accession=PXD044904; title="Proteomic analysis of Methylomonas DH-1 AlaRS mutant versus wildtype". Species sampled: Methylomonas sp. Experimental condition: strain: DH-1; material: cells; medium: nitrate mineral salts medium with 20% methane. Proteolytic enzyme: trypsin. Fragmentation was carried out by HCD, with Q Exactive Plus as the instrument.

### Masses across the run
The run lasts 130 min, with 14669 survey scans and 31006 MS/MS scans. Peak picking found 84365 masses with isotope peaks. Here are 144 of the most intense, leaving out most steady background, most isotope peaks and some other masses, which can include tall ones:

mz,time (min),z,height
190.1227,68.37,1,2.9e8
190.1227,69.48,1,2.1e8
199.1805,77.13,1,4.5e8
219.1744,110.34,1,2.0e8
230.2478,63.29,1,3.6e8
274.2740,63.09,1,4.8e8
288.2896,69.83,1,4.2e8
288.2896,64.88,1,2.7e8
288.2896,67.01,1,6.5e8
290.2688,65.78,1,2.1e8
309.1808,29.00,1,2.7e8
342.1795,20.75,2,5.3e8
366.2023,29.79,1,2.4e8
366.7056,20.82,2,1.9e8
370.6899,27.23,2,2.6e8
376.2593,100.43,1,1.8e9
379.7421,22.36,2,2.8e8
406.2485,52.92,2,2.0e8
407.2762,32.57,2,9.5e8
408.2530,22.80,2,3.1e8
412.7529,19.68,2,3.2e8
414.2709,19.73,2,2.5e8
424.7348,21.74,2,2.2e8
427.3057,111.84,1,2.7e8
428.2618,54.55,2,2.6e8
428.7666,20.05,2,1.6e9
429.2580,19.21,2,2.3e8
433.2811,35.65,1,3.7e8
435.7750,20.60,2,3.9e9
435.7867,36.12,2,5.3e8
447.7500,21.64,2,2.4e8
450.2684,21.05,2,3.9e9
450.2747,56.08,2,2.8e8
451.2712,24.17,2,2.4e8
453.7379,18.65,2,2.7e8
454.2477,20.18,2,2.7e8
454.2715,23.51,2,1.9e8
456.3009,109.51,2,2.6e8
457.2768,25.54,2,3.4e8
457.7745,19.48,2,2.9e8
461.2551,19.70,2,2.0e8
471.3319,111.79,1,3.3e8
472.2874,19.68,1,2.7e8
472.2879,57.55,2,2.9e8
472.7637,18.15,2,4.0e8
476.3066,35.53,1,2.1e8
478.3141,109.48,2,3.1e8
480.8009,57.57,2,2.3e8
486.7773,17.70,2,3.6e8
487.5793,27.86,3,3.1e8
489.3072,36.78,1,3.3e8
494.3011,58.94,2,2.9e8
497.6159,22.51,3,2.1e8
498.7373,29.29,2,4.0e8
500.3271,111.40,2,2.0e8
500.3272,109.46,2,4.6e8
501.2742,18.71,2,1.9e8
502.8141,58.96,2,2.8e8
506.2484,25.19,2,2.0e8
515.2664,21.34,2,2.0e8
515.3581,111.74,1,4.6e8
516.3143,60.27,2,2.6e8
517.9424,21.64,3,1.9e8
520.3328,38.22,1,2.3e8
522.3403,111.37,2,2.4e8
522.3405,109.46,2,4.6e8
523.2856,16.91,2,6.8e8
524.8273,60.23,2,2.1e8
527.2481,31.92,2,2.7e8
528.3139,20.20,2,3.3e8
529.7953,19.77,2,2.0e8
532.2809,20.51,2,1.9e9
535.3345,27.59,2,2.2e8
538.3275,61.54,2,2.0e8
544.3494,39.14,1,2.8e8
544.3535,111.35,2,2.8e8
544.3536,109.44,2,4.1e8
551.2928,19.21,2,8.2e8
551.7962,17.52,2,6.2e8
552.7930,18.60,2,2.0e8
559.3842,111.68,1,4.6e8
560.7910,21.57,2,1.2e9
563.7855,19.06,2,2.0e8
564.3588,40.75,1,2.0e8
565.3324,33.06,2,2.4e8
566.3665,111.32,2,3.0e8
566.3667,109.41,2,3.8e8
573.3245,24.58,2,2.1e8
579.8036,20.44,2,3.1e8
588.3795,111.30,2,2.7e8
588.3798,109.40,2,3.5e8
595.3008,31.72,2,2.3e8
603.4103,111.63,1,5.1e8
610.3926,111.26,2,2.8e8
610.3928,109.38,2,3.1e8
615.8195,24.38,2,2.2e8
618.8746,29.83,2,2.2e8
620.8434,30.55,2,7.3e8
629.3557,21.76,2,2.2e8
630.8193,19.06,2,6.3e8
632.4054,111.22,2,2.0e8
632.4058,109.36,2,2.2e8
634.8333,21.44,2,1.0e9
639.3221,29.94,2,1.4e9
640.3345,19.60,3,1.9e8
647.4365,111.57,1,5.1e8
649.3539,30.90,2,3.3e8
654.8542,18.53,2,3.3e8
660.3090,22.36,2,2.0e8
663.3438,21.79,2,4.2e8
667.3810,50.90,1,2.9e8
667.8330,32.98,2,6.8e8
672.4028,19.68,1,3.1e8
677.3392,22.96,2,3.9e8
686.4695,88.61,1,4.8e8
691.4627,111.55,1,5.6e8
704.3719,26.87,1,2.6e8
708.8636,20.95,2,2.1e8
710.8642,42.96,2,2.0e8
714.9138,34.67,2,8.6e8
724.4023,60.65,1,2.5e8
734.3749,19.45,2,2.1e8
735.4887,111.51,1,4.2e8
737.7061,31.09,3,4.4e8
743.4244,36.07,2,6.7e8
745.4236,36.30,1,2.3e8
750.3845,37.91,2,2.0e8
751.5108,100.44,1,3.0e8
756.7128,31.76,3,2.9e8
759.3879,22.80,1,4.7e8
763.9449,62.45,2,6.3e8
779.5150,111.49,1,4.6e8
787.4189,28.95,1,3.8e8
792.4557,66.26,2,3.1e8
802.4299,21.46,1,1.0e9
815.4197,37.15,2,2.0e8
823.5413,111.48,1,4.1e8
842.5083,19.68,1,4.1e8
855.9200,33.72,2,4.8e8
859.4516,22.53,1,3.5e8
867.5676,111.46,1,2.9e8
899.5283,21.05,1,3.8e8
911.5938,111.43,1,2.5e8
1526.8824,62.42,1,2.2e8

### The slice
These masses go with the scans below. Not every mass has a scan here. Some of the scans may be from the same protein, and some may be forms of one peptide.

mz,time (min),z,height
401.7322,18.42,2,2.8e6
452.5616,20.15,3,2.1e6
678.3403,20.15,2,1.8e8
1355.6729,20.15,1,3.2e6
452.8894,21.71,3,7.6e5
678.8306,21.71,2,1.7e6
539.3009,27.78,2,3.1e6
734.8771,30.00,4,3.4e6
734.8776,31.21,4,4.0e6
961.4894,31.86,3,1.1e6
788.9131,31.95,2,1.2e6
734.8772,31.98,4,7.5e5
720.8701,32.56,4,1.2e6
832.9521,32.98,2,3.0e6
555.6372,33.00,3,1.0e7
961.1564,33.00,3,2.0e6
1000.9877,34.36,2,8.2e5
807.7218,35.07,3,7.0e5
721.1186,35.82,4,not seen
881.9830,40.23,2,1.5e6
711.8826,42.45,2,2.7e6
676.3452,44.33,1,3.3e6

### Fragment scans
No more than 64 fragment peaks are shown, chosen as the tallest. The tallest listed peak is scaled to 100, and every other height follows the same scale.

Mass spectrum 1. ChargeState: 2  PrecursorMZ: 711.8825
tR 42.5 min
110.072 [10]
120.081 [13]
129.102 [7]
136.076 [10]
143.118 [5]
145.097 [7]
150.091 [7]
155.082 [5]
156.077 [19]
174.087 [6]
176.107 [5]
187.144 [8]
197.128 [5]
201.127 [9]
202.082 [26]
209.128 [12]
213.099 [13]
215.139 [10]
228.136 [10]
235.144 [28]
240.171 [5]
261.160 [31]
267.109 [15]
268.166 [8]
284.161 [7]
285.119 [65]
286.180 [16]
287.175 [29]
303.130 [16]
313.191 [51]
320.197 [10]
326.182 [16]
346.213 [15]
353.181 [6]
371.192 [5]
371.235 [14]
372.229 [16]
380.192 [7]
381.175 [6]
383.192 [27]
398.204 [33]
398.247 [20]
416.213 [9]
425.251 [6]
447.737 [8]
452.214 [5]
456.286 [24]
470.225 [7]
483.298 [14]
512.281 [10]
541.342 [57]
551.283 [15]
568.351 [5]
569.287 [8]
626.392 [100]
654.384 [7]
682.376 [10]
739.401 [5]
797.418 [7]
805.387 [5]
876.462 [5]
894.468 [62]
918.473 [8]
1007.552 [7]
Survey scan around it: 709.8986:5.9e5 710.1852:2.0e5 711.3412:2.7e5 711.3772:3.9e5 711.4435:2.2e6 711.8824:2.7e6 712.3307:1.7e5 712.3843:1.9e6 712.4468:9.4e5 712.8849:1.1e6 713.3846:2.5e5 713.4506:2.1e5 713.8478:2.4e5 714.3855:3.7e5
Fragment ions: 156.08 -> y1+ +H; 213.10 -> y2+ +G; 326.18 -> y3+ +L; 425.25 -> y4+ +V; 512.28 -> y5+ +S; 797.42 -> y8+ +GID; 894.47 -> y9+ +P; 447.74 -> y9++; 1007.55 -> y10+ +L; 202.08 -> b2+ +NS; 303.13 -> b3+ +T; 416.21 -> b4+ +L; 876.46 -> y9-H2O+; 285.12 -> b3-H2O+; 398.20 -> b4-H2O+; 174.09 -> a2+; 268.17 -> int LPG; 383.19 -> int PGID; 470.23 -> int PGIDS; 110.07 -> imm. H
Top hit: NSTLLPGIDSVLGH
ID confidence: confident, 99%
From: Uncharacterized protein (A1356_10470, A0A291IMN5, Methylomonas koyamae)

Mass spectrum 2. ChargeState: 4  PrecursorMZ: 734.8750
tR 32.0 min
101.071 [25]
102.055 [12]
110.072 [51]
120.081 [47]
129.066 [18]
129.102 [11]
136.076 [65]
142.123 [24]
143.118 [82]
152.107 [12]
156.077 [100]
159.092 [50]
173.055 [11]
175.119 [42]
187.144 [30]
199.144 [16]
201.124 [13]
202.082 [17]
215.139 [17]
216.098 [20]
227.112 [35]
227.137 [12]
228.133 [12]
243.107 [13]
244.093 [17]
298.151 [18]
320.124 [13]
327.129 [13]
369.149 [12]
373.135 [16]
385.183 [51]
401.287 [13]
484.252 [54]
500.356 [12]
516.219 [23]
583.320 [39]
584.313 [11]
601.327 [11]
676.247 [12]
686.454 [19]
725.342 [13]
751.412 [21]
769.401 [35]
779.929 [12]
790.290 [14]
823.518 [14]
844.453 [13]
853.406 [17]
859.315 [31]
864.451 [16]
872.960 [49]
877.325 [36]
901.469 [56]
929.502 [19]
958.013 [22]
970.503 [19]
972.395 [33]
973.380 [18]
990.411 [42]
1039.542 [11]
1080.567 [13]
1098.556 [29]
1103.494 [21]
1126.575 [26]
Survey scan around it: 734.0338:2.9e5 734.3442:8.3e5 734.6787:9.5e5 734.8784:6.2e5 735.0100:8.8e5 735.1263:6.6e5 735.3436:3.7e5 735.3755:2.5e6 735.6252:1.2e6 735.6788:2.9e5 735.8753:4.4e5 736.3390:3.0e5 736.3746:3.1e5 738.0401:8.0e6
Fragment ions: 175.12 -> y1+ +R; 401.29 -> y3+ +LI; 500.36 -> y4+ +V; 686.45 -> y6+ +SV; 823.52 -> y7+ +H; 751.41 -> y12++; 779.93 -> y13++ +G; 844.45 -> y14++ +E; 872.96 -> y15++ +G; 901.47 -> y16++ +G; 958.01 -> y17++ +I; 1039.54 -> y18++ +Y; 1126.58 -> y20++ +SS; 215.14 -> b2+ +LT; 864.45 -> y15-NH3++; 187.14 -> a2+; 228.13 -> int IGG; 243.11 -> int NGA; 244.09 -> int GGE; 101.07 -> imm. Q; 102.06 -> imm. E; 110.07 -> imm. H; 136.08 -> imm. Y
Top hit: LTNGAEVSSYIGGEGH(cam)NLQEHSVVLIR
ID confidence: possible, 50%
Competing matches: LTNGAEVSSYIGGEGHNLQE(cam)HSVVLIR [unlikely, 15%]; something else [unlikely, 35%]
Same sequence; the site is what is uncertain.
From: Small ribosomal subunit protein uS12 (rpsL, A0A177LRS1, Methylomonas methanica), if the peptide is right

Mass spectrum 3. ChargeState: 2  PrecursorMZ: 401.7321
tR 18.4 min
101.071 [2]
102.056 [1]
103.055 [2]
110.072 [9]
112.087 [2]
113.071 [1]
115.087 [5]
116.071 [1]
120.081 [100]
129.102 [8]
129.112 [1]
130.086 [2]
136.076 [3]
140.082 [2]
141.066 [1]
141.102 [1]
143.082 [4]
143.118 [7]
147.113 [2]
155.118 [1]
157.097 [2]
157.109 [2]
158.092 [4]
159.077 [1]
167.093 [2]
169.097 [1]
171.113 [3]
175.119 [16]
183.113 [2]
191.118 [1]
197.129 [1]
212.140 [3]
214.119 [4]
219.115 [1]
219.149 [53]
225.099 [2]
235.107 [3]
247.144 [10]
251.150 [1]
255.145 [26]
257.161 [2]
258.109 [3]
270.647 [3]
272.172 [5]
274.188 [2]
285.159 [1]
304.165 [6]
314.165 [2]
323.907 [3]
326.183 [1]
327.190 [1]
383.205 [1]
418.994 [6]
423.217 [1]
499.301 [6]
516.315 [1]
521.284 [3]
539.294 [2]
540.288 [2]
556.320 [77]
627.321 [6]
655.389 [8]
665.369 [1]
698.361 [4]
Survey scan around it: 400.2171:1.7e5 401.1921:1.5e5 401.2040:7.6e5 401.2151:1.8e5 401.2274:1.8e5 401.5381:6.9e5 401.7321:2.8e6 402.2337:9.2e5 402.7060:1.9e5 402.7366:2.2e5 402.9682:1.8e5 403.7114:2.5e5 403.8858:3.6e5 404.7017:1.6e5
Fragment ions: 175.12 -> y1+ +R; 272.17 -> y2+ +P; 499.30 -> y5+ +VGA; 556.32 -> y6+ +G; 655.39 -> y7+ +V; 247.14 -> b2+ +FV; 304.17 -> b3+ +G; 157.11 -> y1-H2O+; 158.09 -> y1-NH3+; 255.15 -> y2-NH3+; 326.18 -> y3-NH3+; 383.21 -> y4-NH3+; 539.29 -> y6-NH3+; 219.15 -> a2+; 129.10 -> int VG-CO; 141.10 -> int AP-CO; 157.10 -> int VG; 169.10 -> int AP; 214.12 -> int GVG; 112.09 -> imm. R-NH3; 120.08 -> imm. F; 129.11 -> imm. R
Top hit: FVGVGAPR
ID confidence: confident, 98%
From: Energy transducer TonB (A1507_16780, A0A177N6S6, Methylomonas koyamae)

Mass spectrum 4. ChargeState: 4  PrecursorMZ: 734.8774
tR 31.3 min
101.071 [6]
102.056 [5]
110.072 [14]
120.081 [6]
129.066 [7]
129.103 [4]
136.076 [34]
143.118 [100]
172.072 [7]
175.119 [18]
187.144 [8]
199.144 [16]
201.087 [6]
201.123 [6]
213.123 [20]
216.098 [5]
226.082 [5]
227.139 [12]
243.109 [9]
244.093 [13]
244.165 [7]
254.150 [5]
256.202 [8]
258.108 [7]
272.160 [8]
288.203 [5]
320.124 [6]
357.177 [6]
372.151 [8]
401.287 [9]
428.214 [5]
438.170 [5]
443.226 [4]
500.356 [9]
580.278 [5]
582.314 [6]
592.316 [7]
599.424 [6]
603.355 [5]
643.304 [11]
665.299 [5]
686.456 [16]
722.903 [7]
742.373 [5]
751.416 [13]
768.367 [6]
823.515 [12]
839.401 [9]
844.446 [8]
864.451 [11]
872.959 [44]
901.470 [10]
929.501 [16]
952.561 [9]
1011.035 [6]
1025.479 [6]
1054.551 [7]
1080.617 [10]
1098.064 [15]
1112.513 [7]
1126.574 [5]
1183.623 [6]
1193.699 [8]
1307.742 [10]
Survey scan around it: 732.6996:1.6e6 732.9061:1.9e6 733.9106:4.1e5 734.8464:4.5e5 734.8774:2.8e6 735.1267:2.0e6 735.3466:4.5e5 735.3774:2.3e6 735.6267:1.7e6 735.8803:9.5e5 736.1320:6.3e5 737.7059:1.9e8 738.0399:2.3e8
Fragment ions: 175.12 -> y1+ +R; 288.20 -> y2+ +I; 401.29 -> y3+ +L; 500.36 -> y4+ +V; 599.42 -> y5+ +V; 686.46 -> y6+ +S; 823.52 -> y7+ +H; 952.56 -> y8+ +E; 1080.62 -> y9+ +Q; 1193.70 -> y10+ +L; 1307.74 -> y11+ +N; 722.90 -> y12++ +H; 751.42 -> y13++ +G; 844.45 -> y15++ +GE; 872.96 -> y16++ +G; 929.50 -> y17++ +I; 1011.04 -> y18++ +Y; 1054.55 -> y19++ +S; 1098.06 -> y20++ +S; 272.16 -> b2+ +(cam)-LT; 443.23 -> b4+ +NG; 643.30 -> b6+ +AE; 742.37 -> b7+ +V; 864.45 -> y16-NH3++; 254.15 -> b2-H2O+; 143.12 -> a1+; 244.17 -> a2+; 129.07 -> int GA; 172.07 -> int NG; 199.14 -> int VV; 201.09 -> int AE; 216.10 -> int TN; 226.08 -> int GGE-H2O; 243.11 -> int NGA; 244.09 -> int GGE; 258.11 -> int QE; 357.18 -> int GAEV; 372.15 -> int NGAE; 438.17 -> int EGHN; 101.07 -> imm. Q; 102.06 -> imm. E; 110.07 -> imm. H; 136.08 -> imm. Y
Top hit: (cam)-LTNGAEVSSYIGGEGHNLQEHSVVLIR
ID confidence: likely, 70%
Competing matches: something else [unlikely, 30%]
From: Small ribosomal subunit protein uS12 (rpsL, A0A177LRS1, Methylomonas methanica), if the peptide is right

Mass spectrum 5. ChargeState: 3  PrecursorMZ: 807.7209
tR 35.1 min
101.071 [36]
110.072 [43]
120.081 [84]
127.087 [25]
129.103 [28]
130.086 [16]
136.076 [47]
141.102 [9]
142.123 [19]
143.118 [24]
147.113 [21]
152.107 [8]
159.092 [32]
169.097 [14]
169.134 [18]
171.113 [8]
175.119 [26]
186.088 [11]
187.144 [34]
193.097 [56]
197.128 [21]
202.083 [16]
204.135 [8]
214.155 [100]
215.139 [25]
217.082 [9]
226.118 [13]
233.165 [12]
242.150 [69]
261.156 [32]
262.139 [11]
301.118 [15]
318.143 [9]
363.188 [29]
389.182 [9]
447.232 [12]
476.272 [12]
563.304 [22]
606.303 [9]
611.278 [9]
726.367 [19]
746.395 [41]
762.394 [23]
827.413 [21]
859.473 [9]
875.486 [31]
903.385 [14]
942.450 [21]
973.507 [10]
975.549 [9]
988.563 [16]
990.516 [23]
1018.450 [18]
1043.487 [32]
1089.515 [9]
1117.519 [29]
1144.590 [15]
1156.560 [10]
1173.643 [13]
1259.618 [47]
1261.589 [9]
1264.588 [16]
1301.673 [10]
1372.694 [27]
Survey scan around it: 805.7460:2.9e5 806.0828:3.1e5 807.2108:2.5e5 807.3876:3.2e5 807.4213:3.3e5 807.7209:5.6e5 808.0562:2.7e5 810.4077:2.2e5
Fragment ions: 147.11 -> y1+ +K; 262.14 -> y2+ +D; 363.19 -> y3+ +T; 476.27 -> y4+ +L; 563.30 -> y5+ +S; 726.37 -> y6+ +Y; 827.41 -> y7+ +T; 942.45 -> y8+ +D; 1043.49 -> y9+ +T; 1156.56 -> y10+ +L; 215.14 -> b2+ +LT; 1018.45 -> b9+; 1117.52 -> b10+ +V; 1264.59 -> b11+ +F; 129.10 -> y1-H2O+; 130.09 -> y1-NH3+; 197.13 -> b2-H2O+; 187.14 -> a2+; 1089.52 -> a10+; 110.07 -> imm. H; 120.08 -> imm. F; 136.08 -> imm. Y
Top hit: LTTETDHYGVFLTDTYSLTDK as its M+1 isotope
ID confidence: confident, 99%
From: Energy transducer TonB (A1507_16780, A0A177N6S6, Methylomonas koyamae)

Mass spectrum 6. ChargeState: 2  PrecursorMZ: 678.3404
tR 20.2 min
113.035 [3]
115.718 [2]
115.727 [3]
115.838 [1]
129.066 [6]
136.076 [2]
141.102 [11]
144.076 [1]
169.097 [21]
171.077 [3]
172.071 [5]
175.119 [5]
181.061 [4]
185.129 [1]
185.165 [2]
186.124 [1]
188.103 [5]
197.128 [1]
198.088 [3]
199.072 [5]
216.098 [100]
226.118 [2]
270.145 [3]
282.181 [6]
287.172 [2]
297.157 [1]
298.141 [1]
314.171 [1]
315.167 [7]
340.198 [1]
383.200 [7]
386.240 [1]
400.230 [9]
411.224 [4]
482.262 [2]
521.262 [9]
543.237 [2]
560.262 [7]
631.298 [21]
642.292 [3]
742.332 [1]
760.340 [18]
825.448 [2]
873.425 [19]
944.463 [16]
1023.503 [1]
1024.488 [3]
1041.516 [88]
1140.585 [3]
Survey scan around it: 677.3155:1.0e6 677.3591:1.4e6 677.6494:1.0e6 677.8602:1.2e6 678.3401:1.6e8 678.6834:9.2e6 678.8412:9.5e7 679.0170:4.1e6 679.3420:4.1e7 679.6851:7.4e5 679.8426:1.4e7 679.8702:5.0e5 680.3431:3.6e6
Fragment ions: 175.12 -> y1+ +R; 400.23 -> y3+ +PQ; 560.26 -> y4+ +C(cam); 631.30 -> y5+ +A; 760.34 -> y6+ +E; 873.43 -> y7+ +L; 944.46 -> y8+ +A; 1041.52 -> y9+ +P; 521.26 -> y9++; 1140.59 -> y10+ +V; 216.10 -> b2+ +TN; 315.17 -> b3+ +V; 383.20 -> y3-NH3+; 543.24 -> y4-NH3+; 742.33 -> y6-H2O+; 1023.50 -> y9-H2O+; 1024.49 -> y9-NH3+; 198.09 -> b2-H2O+; 199.07 -> b2-NH3+; 297.16 -> b3-H2O+; 298.14 -> b3-NH3+; 188.10 -> a2+; 287.17 -> a3+; 141.10 -> int PA-CO; 169.10 -> int PA; 185.13 -> int AL; 197.13 -> int VP; 226.12 -> int PQ; 282.18 -> int PAL; 314.17 -> int ALE; 411.22 -> int PALE; 482.26 -> int PALEA; 642.29 -> int PALEAC(cam)
Top hit: TNVPALEAC(cam)PQR
ID confidence: confident, 99%
From: Small ribosomal subunit protein uS12 (rpsL, A0A177LRS1, Methylomonas methanica)

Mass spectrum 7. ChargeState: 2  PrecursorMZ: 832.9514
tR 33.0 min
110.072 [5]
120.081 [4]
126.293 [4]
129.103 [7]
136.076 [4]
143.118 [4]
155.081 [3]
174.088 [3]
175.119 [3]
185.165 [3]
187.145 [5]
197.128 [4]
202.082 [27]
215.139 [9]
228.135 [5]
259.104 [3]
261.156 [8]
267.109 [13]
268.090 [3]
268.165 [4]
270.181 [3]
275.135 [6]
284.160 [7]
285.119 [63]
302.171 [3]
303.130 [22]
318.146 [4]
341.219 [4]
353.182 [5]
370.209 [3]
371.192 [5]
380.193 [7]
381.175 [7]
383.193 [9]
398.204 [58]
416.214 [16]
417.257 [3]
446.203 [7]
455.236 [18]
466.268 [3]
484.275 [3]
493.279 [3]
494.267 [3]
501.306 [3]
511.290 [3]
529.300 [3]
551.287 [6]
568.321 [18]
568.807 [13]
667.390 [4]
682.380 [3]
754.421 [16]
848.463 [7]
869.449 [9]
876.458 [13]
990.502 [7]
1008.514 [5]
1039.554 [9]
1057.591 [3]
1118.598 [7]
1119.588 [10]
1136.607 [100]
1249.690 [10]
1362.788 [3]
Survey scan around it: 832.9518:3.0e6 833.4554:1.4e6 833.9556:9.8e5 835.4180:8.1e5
Relative to scan 1, the neutral mass is about 242.14 Da heavier. The peaks in common include scan 1's b2+, b3+ and b4+. Shifted by that mass: that scan's y2+ to 455.24 (y4+ here), y3+ to 568.32 (y5+ here), y4+ to 667.39 (y6+ here), y5+ to 754.42 (y7+ here), y8+ to 1039.55 (y10+ here).
Fragment ions: 261.16 -> y2+ +NK; 455.24 -> y4+ +GH; 568.32 -> y5+ +L; 667.39 -> y6+ +V; 754.42 -> y7+ +S; 869.45 -> y8+ +D; 1039.55 -> y10+ +GI; 1136.61 -> y11+ +P; 568.81 -> y11++; 1249.69 -> y12+ +L; 202.08 -> b2+ +NS; 303.13 -> b3+ +T; 416.21 -> b4+ +L; 529.30 -> b5+ +L; 129.10 -> y1-H2O+; 1118.60 -> y11-H2O+; 1119.59 -> y11-NH3+; 285.12 -> b3-H2O+; 398.20 -> b4-H2O+; 511.29 -> b5-H2O+; 174.09 -> a2+; 275.14 -> a3+; 501.31 -> a5+; 155.08 -> int PG; 187.15 -> int TL-CO; 197.13 -> int TL-H2O; 215.14 -> int TL; 268.17 -> int LPG; 270.18 -> int VLG; 284.16 -> int STL-H2O; 302.17 -> int STL; 383.19 -> int PGID; 110.07 -> imm. H
Top hit: NSTLLPGIDSVLGHNK
ID confidence: confident, 99%
From: Uncharacterized protein (A1356_10470, A0A291IMN5, Methylomonas koyamae)

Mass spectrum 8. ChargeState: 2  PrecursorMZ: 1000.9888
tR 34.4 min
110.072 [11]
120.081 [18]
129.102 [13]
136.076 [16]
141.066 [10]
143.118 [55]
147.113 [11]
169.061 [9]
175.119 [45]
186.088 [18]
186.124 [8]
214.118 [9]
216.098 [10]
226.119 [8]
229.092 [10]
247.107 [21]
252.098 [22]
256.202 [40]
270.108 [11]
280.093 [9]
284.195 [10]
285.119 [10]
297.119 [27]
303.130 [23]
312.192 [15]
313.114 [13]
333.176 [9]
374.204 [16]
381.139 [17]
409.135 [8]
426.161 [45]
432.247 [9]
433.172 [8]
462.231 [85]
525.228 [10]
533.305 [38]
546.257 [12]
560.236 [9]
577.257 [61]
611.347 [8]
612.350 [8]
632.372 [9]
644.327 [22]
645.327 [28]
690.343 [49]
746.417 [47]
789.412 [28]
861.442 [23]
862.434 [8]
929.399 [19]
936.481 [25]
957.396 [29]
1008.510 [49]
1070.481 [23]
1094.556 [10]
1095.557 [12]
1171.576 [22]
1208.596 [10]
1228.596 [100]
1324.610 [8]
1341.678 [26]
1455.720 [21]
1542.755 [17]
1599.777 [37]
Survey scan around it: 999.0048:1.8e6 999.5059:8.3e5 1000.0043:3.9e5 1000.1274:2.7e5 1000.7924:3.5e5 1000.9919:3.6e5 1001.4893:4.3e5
Fragment ions: 175.12 -> y1+ +R; 533.31 -> y5+; 632.37 -> y6+ +V; 746.42 -> y7+ +N; 861.44 -> y8+ +D; 1008.51 -> y9+ +F; 1171.58 -> y10+ +Y; 1228.60 -> y11+ +G; 1341.68 -> y12+ +L; 1455.72 -> y13+ +N; 1542.76 -> y14+ +S; 1599.78 -> y15+ +G; 303.13 -> b4+; 546.26 -> b7+ +VGS; 285.12 -> b4-H2O+; 214.12 -> int GGV; 216.10 -> int TGG; 120.08 -> imm. F; 136.08 -> imm. Y
Top hit: STGGVGSNLGYFDNVGSTLR
ID confidence: confident, 99%
From: Energy transducer TonB (A1507_16780, A0A177N6S6, Methylomonas koyamae)

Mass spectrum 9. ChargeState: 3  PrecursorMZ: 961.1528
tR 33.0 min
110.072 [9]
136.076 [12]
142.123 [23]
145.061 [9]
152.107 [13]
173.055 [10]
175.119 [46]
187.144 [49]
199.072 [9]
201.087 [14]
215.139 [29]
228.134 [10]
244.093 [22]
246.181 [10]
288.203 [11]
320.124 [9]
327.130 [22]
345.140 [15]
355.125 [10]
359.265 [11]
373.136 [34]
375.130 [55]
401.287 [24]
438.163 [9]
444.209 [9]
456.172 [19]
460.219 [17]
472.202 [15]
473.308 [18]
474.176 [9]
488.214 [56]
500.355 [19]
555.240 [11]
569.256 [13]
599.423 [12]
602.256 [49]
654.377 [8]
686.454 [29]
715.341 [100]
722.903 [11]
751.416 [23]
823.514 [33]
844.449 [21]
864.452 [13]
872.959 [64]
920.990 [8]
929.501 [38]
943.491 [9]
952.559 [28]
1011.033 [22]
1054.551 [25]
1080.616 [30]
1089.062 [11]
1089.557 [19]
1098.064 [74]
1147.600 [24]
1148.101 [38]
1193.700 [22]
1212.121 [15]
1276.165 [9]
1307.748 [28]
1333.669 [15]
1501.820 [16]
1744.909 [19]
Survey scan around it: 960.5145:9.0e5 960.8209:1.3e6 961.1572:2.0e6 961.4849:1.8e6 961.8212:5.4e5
Fragment ions: 175.12 -> y1+ +R; 288.20 -> y2+ +I; 401.29 -> y3+ +L; 500.36 -> y4+ +V; 599.42 -> y5+ +V; 686.45 -> y6+ +S; 823.51 -> y7+ +H; 952.56 -> y8+ +E; 1080.62 -> y9+ +Q; 1193.70 -> y10+ +L; 1307.75 -> y11+ +N; 654.38 -> y11++; 722.90 -> y12++ +H; 1501.82 -> y13+ +G; 751.42 -> y13++; 844.45 -> y15++ +GE; 1744.91 -> y16+ +G; 872.96 -> y16++; 929.50 -> y17++ +I; 1011.03 -> y18++ +Y; 1054.55 -> y19++ +S; 1098.06 -> y20++ +S; 1147.60 -> y21++ +V; 1212.12 -> y22++ +E; 1333.67 -> y25++ +N(deam)GA; 215.14 -> b2+ +LT; 864.45 -> y16-NH3++; 920.99 -> y17-NH3++; 1089.06 -> y20-H2O++; 1089.56 -> y20-NH3++; 569.26 -> b6-H2O+; 187.14 -> a2+; 145.06 -> int N(deam)G-CO; 173.06 -> int N(deam)G; 201.09 -> int AE; 228.13 -> int NL; 244.09 -> int N(deam)GA; 345.14 -> int TN(deam)GA; 373.14 -> int N(deam)GAE; 110.07 -> imm. H; 136.08 -> imm. Y; 1148.10 -> y21++ 13C
Top hit: LTN(deam)GAEVSSYIGGEGHNLQEHSVVLIR as its M+1 isotope
ID confidence: probable, 90%
From: Small ribosomal subunit protein uS12 (rpsL, A0A177LRS1, Methylomonas methanica)

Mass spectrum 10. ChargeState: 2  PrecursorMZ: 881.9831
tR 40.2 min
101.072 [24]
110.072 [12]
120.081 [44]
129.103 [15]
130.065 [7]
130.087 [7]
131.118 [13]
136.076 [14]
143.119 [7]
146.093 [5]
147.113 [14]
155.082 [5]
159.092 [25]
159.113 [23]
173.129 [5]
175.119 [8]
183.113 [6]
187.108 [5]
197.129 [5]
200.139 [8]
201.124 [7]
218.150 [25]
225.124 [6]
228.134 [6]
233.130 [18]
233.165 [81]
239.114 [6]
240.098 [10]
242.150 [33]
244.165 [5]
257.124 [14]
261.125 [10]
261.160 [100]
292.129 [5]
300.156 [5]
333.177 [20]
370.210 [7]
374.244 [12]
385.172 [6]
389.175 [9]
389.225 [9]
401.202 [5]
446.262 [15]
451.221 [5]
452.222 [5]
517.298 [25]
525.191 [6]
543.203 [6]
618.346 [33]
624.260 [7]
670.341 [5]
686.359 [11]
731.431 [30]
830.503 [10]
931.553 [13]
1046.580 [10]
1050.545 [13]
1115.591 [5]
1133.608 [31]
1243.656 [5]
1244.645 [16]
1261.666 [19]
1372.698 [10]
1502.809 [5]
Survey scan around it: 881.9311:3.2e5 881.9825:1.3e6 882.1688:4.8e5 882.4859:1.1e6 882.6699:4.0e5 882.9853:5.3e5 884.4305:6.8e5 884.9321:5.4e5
Fragment ions: 147.11 -> y1+ +K; 218.15 -> y2+ +A; 333.18 -> y3+ +D; 446.26 -> y4+ +L; 517.30 -> y5+ +A; 618.35 -> y6+ +T; 731.43 -> y7+ +L; 830.50 -> y8+ +V; 931.55 -> y9+ +T; 1046.58 -> y10+ +D; 1133.61 -> y11+ +S; 1261.67 -> y12+ +Q; 1502.81 -> y14+ +LQ; 261.16 -> b2+ +IF; 374.24 -> b3+ +L; 129.10 -> y1-H2O+; 130.09 -> y1-NH3+; 200.14 -> y2-H2O+; 201.12 -> y2-NH3+; 1115.59 -> y11-H2O+; 1243.66 -> y12-H2O+; 1244.65 -> y12-NH3+; 1372.70 -> y13-NH3+; 686.36 -> y13-H2O++; 233.17 -> a2+; 242.15 -> int LQ; 257.12 -> int QQ; 300.16 -> int ALD; 370.21 -> int LQQ; 401.20 -> int TALD; 101.07 -> imm. Q; 120.08 -> imm. F
Top hit: IFLQQSDTVLTALDAK
ID confidence: confident, 99%
From: PQQ-dependent dehydrogenase (Methanol/ethanol family) (EDE11_10332, A0ABY2CQW4, Methylomonas methanica)

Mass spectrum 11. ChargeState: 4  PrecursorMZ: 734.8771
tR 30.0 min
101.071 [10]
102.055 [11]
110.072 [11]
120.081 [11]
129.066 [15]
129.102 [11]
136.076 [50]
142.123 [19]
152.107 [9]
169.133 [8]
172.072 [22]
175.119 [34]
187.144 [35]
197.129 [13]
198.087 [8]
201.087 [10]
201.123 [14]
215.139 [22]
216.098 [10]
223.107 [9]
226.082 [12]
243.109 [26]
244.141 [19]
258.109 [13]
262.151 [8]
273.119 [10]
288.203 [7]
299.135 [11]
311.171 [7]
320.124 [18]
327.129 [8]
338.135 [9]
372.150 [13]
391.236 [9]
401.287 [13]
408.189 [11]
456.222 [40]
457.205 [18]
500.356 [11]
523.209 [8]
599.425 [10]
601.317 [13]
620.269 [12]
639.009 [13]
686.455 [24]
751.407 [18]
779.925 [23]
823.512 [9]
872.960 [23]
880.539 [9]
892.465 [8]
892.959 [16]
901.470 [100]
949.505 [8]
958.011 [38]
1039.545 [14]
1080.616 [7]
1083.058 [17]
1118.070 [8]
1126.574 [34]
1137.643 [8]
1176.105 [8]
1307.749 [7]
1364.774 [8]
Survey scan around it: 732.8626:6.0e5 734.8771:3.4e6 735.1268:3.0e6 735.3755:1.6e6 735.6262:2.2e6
Fragment ions: 175.12 -> y1+ +R; 288.20 -> y2+ +I; 401.29 -> y3+ +L; 500.36 -> y4+ +V; 599.43 -> y5+ +V; 686.46 -> y6+ +S; 823.51 -> y7+ +H; 1080.62 -> y9+ +QE; 1307.75 -> y11+ +NL; 779.93 -> y13++ +GH(cam); 872.96 -> y15++ +GE; 901.47 -> y16++ +G; 601.32 -> y16+++; 958.01 -> y17++ +I; 639.01 -> y17+++; 1039.55 -> y18++ +Y; 1083.06 -> y19++ +S; 1126.57 -> y20++ +S; 1176.11 -> y21++ +V; 215.14 -> b2+ +LT; 892.47 -> y16-H2O++; 892.96 -> y16-NH3++; 949.51 -> y17-NH3++; 1118.07 -> y20-NH3++; 197.13 -> b2-H2O+; 311.17 -> b3-H2O+; 187.14 -> a2+; 129.07 -> int GA; 172.07 -> int NG; 198.09 -> int TN-H2O; 201.09 -> int AE; 216.10 -> int TN; 243.11 -> int NGA; 258.11 -> int QE; 273.12 -> int TNG; 320.12 -> int SSY-H2O; 338.14 -> int SSY; 372.15 -> int NGAE; 101.07 -> imm. Q; 102.06 -> imm. E; 110.07 -> imm. H; 136.08 -> imm. Y
Top hit: LTNGAEVSSYIGGEGH(cam)NLQEHSVVLIR
ID confidence: possible, 40%
Competing matches: LTNGAEVSSYIGGEGHNLQEH(cam)SVVLIR [unlikely, 25%]; something else [unlikely, 35%]
Same sequence; the site is what is uncertain.
From: Small ribosomal subunit protein uS12 (rpsL, A0A177LRS1, Methylomonas methanica), if the peptide is right

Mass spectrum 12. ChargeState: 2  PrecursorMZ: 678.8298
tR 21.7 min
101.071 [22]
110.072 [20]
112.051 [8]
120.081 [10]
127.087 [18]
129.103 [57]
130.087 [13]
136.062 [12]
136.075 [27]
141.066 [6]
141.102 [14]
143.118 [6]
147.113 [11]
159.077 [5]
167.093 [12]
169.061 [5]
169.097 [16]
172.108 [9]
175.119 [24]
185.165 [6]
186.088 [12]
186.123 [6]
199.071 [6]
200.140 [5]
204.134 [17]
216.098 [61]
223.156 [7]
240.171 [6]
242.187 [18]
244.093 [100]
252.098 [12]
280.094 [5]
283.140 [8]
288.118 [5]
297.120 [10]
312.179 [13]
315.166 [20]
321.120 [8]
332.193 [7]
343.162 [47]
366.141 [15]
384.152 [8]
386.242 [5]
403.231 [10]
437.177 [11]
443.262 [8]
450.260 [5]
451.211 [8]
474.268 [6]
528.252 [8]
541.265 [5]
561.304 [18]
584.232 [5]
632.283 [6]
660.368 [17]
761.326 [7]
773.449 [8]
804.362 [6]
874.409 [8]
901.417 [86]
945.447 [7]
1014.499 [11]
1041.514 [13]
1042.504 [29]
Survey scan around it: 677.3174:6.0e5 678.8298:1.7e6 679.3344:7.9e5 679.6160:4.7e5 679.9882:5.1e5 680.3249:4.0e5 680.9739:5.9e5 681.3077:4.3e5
Compared with scan 6, this peptide measures about 0.98 Da heavier. The peaks in common include that scan's b2+, b3+ and y1+. Moved by the same mass: that scan's y5+ to 632.28, y6+ to 761.33, y7+ to 874.41, y8+ to 945.45, y9+ to 1042.50.
Fragment ions: 175.12 -> y1+ +R; 632.28 -> y5+; 761.33 -> y6+ +E; 874.41 -> y7+ +L; 945.45 -> y8+ +A; 1042.50 -> y9+ +P; 216.10 -> b2+ +TN; 315.17 -> b3+ +V; 199.07 -> b2-NH3+
Top hit: TNVPALEAC(cam)PQ(deam)R
ID confidence: probable, 95%
From: Small ribosomal subunit protein uS12 (rpsL, A0A177LRS1, Methylomonas methanica)

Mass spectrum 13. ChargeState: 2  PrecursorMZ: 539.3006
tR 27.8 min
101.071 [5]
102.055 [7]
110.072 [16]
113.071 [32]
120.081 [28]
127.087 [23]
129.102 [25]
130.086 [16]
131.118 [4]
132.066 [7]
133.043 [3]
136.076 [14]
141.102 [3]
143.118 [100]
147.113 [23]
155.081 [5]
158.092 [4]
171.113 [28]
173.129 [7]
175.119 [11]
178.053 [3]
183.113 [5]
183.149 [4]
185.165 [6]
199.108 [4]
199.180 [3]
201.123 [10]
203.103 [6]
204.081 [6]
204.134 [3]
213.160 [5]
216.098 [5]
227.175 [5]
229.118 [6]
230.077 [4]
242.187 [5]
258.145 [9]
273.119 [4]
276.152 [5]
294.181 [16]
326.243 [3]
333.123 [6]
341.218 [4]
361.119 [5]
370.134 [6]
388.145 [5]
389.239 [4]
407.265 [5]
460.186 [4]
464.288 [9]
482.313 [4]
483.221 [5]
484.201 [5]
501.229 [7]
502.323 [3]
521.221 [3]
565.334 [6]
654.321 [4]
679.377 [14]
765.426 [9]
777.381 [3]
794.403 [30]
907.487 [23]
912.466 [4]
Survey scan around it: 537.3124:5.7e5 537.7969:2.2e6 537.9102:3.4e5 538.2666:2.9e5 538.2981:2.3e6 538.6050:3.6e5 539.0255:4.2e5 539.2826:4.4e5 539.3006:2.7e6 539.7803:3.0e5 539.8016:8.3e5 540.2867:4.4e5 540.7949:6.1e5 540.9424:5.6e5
Fragment ions: 147.11 -> y1+ +K; 294.18 -> y2+ +F; 407.27 -> y3+ +L; 464.29 -> y4+ +G; 565.33 -> y5+ +T; 679.38 -> y6+ +N; 794.40 -> y7+ +D; 907.49 -> y8+ +I; 171.11 -> b2+ +AV; 129.10 -> y1-H2O+; 130.09 -> y1-NH3+; 777.38 -> y7-NH3+; 143.12 -> a2+; 185.17 -> int VI-CO; 201.12 -> int ID-CO; 213.16 -> int VI; 216.10 -> int NT; 229.12 -> int ID; 230.08 -> int DN; 273.12 -> int NTG; 388.15 -> int DNTG; 120.08 -> imm. F
Top hit: AVIDNTGLFK
ID confidence: confident, 99%
From: Uncharacterized protein (A1507_09160, A0A177NKC7, Methylomonas koyamae)

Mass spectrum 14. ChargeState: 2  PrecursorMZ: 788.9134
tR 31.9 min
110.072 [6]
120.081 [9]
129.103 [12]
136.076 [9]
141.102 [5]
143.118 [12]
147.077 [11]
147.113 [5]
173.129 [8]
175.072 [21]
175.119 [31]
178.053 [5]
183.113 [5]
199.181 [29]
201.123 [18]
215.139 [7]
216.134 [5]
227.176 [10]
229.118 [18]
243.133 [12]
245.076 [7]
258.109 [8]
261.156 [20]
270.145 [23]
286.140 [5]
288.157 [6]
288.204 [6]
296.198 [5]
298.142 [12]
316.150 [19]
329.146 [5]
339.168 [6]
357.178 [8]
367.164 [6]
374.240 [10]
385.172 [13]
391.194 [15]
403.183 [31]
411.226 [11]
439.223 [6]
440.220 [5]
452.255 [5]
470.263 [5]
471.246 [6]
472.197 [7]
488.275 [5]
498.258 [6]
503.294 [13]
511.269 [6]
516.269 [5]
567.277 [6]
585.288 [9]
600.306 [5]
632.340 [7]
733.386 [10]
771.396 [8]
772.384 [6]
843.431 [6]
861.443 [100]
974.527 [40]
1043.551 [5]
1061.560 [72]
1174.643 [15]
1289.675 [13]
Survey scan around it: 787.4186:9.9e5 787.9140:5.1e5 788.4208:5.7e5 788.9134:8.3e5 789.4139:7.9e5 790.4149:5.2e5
Fragment ions: 175.12 -> y1+ +R; 288.20 -> y2+ +L; 503.29 -> y4+ +NT; 632.34 -> y5+ +E; 733.39 -> y6+ +T; 861.44 -> y8+ +AG; 974.53 -> y9+ +I; 1061.56 -> y10+ +S; 1174.64 -> y11+ +L; 1289.68 -> y12+ +D; 175.07 -> b2+ +SS; 288.16 -> b3+ +L; 403.18 -> b4+ +D; 516.27 -> b5+ +L; 843.43 -> y8-H2O+; 1043.55 -> y10-H2O+; 270.15 -> b3-H2O+; 385.17 -> b4-H2O+; 498.26 -> b5-H2O+; 585.29 -> b6-H2O+; 147.08 -> a2+; 488.28 -> a5+; 173.13 -> int SL-CO; 183.11 -> int SL-H2O; 201.12 -> int SL; 215.14 -> int TL; 229.12 -> int LD; 298.14 -> int SLD-H2O; 316.15 -> int SLD
Top hit: SSLDLSIAGTENTLR
ID confidence: confident, 99%
From: Energy transducer TonB (A1507_16780, A0A177N6S6, Methylomonas koyamae)

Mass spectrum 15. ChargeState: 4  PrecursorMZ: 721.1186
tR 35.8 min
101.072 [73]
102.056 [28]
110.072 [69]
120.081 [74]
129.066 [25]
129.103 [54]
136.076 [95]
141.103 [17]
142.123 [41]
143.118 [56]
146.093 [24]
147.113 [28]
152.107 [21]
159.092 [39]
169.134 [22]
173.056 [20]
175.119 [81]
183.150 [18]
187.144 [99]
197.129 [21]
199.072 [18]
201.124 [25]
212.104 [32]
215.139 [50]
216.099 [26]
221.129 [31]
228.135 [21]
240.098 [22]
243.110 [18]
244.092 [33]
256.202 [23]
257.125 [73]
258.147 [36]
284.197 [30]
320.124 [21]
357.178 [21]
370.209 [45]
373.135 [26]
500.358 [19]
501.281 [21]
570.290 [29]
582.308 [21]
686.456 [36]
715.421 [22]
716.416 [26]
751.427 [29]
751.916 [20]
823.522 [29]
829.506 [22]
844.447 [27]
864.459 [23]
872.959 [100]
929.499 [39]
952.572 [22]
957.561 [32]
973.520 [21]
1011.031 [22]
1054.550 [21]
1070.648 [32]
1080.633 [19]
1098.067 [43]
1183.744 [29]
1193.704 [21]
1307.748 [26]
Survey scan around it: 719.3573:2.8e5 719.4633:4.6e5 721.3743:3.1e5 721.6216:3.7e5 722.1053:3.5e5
Fragment ions: 175.12 -> y1+ +R; 500.36 -> y4+ +VLI; 686.46 -> y6+ +SV; 823.52 -> y7+ +H; 952.57 -> y8+ +E; 1080.63 -> y9+ +Q; 1193.70 -> y10+ +L; 1307.75 -> y11+ +N; 751.43 -> y13++ +GH; 501.28 -> y13+++; 844.45 -> y15++ +GE; 872.96 -> y16++ +G; 582.31 -> y16+++; 929.50 -> y17++ +I; 1011.03 -> y18++ +Y; 1054.55 -> y19++ +S; 1098.07 -> y20++ +S; 215.14 -> b2+ +LT; 864.46 -> y16-NH3++; 197.13 -> b2-H2O+; 187.14 -> a2+; 129.07 -> int GA; 173.06 -> int N(deam)G; 228.14 -> int NL; 244.09 -> int N(deam)GA; 357.18 -> int GAEV; 373.14 -> int N(deam)GAE; 101.07 -> imm. Q; 102.06 -> imm. E; 110.07 -> imm. H; 136.08 -> imm. Y
Top hit: LTN(deam)GAEVSSYIGGEGHNLQEHSVVLIR as its M+1 isotope
ID confidence: probable, 90%
From: Small ribosomal subunit protein uS12 (rpsL, A0A177LRS1, Methylomonas methanica)

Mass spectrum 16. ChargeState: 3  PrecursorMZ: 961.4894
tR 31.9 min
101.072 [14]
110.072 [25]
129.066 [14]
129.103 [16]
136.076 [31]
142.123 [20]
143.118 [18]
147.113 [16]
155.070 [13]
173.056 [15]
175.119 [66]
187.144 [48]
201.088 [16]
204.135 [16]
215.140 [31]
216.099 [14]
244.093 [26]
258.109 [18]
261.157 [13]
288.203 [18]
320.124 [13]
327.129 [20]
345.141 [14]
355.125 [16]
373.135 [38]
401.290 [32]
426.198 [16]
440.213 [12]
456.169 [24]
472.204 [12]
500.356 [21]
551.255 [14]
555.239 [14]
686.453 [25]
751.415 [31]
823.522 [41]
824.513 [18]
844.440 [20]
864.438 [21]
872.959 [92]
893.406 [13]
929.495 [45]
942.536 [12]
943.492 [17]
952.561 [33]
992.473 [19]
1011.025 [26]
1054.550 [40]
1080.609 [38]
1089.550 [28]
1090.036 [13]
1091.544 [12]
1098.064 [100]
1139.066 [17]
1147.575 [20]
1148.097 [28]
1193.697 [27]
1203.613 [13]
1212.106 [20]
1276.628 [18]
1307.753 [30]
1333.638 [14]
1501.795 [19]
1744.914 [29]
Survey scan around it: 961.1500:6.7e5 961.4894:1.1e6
Fragment ions: 175.12 -> y1+ +R; 288.20 -> y2+ +I; 401.29 -> y3+ +L; 500.36 -> y4+ +V; 686.45 -> y6+ +SV; 823.52 -> y7+ +H; 952.56 -> y8+ +E; 1080.61 -> y9+ +Q; 1193.70 -> y10+ +L; 1307.75 -> y11+ +N; 1501.80 -> y13+ +GH; 751.42 -> y13++; 844.44 -> y15++ +GE; 1744.91 -> y16+ +G; 872.96 -> y16++; 929.50 -> y17++ +I; 1011.03 -> y18++ +Y; 1054.55 -> y19++ +S; 1098.06 -> y20++ +S; 1147.58 -> y21++ +V; 1212.11 -> y22++ +E; 1333.64 -> y25++ +N(deam)GA; 215.14 -> b2+ +LT; 864.44 -> y16-NH3++; 1089.55 -> y20-NH3++; 1139.07 -> y21-NH3++; 1203.61 -> y22-NH3++; 440.21 -> b5-H2O+; 187.14 -> a2+; 129.07 -> int GA; 173.06 -> int N(deam)G; 201.09 -> int AE; 244.09 -> int N(deam)GA; 258.11 -> int QE; 345.14 -> int TN(deam)GA; 373.14 -> int N(deam)GAE; 101.07 -> imm. Q; 110.07 -> imm. H; 136.08 -> imm. Y
Top hit: LTN(deam)GAEVSSYIGGEGHNLQEHSVVLIR as its M+2 isotope
ID confidence: probable, 90%
From: Small ribosomal subunit protein uS12 (rpsL, A0A177LRS1, Methylomonas methanica)

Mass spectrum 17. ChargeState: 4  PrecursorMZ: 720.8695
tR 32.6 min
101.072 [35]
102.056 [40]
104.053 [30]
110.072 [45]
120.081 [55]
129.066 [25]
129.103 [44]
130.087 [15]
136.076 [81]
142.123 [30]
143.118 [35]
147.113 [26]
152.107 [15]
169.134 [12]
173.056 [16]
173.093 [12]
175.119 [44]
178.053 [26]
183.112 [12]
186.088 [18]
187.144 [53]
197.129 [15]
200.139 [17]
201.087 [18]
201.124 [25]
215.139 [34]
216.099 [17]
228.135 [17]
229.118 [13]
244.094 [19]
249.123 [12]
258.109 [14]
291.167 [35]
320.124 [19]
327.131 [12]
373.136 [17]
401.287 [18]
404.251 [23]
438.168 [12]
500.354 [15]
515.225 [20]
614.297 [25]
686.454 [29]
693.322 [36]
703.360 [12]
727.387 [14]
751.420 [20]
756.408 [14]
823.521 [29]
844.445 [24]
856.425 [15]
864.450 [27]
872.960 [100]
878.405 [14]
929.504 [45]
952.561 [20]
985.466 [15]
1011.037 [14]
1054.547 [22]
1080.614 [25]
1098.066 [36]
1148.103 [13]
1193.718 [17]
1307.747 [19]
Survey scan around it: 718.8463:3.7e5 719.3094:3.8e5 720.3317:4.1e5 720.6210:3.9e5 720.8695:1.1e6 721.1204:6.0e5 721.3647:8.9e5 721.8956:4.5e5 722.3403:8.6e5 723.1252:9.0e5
Fragment ions: 175.12 -> y1+ +R; 401.29 -> y3+ +LI; 500.35 -> y4+ +V; 686.45 -> y6+ +SV; 823.52 -> y7+ +H; 952.56 -> y8+ +E; 1080.61 -> y9+ +Q; 1193.72 -> y10+ +L; 1307.75 -> y11+ +N; 751.42 -> y13++ +GH; 844.45 -> y15++ +GE; 872.96 -> y16++ +G; 929.50 -> y17++ +I; 1011.04 -> y18++ +Y; 1054.55 -> y19++ +S; 703.36 -> y19+++; 1098.07 -> y20++ +S; 215.14 -> b2+ +LT; 864.45 -> y16-NH3++; 197.13 -> b2-H2O+; 187.14 -> a2+; 129.07 -> int GA; 173.06 -> int N(deam)G; 173.09 -> int AE-CO; 200.14 -> int NL-CO; 201.09 -> int AE; 201.12 -> int EV-CO; 228.14 -> int NL; 229.12 -> int EV; 244.09 -> int N(deam)GA; 258.11 -> int QE; 373.14 -> int N(deam)GAE; 101.07 -> imm. Q; 102.06 -> imm. E; 110.07 -> imm. H; 136.08 -> imm. Y
Top hit: LTN(deam)GAEVSSYIGGEGHNLQEHSVVLIR
ID confidence: likely, 70%
Competing matches: LTNGAEVSSYIGGEGHNLQEHSVVLIR as its M+1 isotope [unlikely, 20%]
The 1 Da shift has two readings: isotope or deamidation.
From: Small ribosomal subunit protein uS12 (rpsL, A0A177LRS1, Methylomonas methanica)

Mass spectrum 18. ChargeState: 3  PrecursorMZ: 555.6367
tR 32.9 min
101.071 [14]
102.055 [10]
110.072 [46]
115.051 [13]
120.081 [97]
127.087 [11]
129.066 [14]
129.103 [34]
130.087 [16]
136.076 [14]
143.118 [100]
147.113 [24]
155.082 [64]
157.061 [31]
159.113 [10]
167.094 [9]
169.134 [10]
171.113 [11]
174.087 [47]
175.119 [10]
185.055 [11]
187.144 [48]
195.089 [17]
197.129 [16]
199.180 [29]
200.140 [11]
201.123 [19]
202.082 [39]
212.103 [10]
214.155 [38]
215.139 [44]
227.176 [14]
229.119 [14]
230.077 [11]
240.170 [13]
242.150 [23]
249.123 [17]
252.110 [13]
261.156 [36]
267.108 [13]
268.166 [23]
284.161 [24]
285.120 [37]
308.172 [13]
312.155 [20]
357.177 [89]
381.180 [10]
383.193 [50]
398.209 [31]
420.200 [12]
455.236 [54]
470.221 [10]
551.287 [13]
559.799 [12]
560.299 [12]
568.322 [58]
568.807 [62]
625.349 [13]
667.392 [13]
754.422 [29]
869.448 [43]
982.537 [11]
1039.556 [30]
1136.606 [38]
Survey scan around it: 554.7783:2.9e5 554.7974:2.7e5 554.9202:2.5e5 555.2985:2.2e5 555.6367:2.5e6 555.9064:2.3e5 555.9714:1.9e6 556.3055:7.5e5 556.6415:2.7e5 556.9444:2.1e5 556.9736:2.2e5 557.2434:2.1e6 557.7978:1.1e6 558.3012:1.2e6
Same neutral mass as scan 7, in a different charge state and at about the same time. The peaks in common include that scan's y4+, y5+, y6+, y7+, y8+, y10+, y11+ and y11++.
Fragment ions: 147.11 -> y1+ +K; 261.16 -> y2+ +N; 455.24 -> y4+ +GH; 568.32 -> y5+ +L; 667.39 -> y6+ +V; 754.42 -> y7+ +S; 869.45 -> y8+ +D; 982.54 -> y9+ +I; 1039.56 -> y10+ +G; 1136.61 -> y11+ +P; 568.81 -> y11++; 625.35 -> y12++ +L; 202.08 -> b2+ +NS; 129.10 -> y1-H2O+; 130.09 -> y1-NH3+; 559.80 -> y11-H2O++; 560.30 -> y11-NH3++; 185.06 -> b2-NH3+; 285.12 -> b3-H2O+; 174.09 -> a2+; 268.17 -> int LPG; 308.17 -> int LGH; 383.19 -> int PGID; 110.07 -> imm. H
Top hit: NSTLLPGIDSVLGHNK
ID confidence: confident, 99%
From: Uncharacterized protein (A1356_10470, A0A291IMN5, Methylomonas koyamae)

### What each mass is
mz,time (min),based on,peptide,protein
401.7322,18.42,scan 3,FVGVGAPR,Energy transducer TonB (A0A177N6S6)
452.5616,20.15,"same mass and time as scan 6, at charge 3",TNVPALEAC(cam)PQR,rpsL
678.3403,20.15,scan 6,TNVPALEAC(cam)PQR,rpsL
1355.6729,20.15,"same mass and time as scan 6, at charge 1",TNVPALEAC(cam)PQR,rpsL
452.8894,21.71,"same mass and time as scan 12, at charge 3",TNVPALEAC(cam)PQ(deam)R,rpsL
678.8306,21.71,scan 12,TNVPALEAC(cam)PQ(deam)R,rpsL
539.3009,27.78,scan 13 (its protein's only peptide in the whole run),AVIDNTGLFK,Uncharacterized protein (A0A177NKC7) (rests on one peptide)
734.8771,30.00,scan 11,LTNGAEVSSYIGGEGH(cam)NLQEHSVVLIR (only a guess),"rpsL, if the peptide is right"
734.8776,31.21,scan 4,(cam)-LTNGAEVSSYIGGEGHNLQEHSVVLIR (uncertain),"rpsL, if the peptide is right"
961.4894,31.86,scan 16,LTN(deam)GAEVSSYIGGEGHNLQEHSVVLIR as its M+2 isotope,rpsL
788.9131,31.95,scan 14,SSLDLSIAGTENTLR,Energy transducer TonB (A0A177N6S6)
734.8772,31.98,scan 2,LTNGAEVSSYIGGEGH(cam)NLQEHSVVLIR (uncertain),"rpsL, if the peptide is right"
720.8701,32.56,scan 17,LTN(deam)GAEVSSYIGGEGHNLQEHSVVLIR (uncertain),rpsL
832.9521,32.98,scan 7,NSTLLPGIDSVLGHNK,Uncharacterized protein (A0A291IMN5)
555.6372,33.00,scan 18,NSTLLPGIDSVLGHNK,Uncharacterized protein (A0A291IMN5)
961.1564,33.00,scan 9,LTN(deam)GAEVSSYIGGEGHNLQEHSVVLIR as its M+1 isotope,rpsL
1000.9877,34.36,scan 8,STGGVGSNLGYFDNVGSTLR,Energy transducer TonB (A0A177N6S6)
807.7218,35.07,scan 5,LTTETDHYGVFLTDTYSLTDK as its M+1 isotope,Energy transducer TonB (A0A177N6S6)
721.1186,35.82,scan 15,LTN(deam)GAEVSSYIGGEGHNLQEHSVVLIR as its M+1 isotope,rpsL
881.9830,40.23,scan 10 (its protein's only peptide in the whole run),IFLQQSDTVLTALDAK,PQQ-dependent dehydrogenase (Methanol/ethanol family) (A0ABY2CQW4) (rests on one peptide)
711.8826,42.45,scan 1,NSTLLPGIDSVLGH,Uncharacterized protein (A0A291IMN5)
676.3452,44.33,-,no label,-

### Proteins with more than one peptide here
- Scans 1, 7 and 18: 2 peptides of Uncharacterized protein (A1356_10470, A0A291IMN5, Methylomonas koyamae). These scans cover residues 219-234 of its 278 residues.
- Scans 3, 5, 8 and 14: 4 peptides of Energy transducer TonB (A1507_16780, A0A177N6S6, Methylomonas koyamae). These scans cover residues 235-249, 421-441, 570-589 and 748-755 of its 765 residues.
- Scans 6, 9, 12, 15, 16 and 17: 2 peptides of Small ribosomal subunit protein uS12 (rpsL, A0A177LRS1, Methylomonas methanica). These scans cover residues 19-30 and 57-83 of its 124 residues. Scans 2, 4 and 11 may belong here too.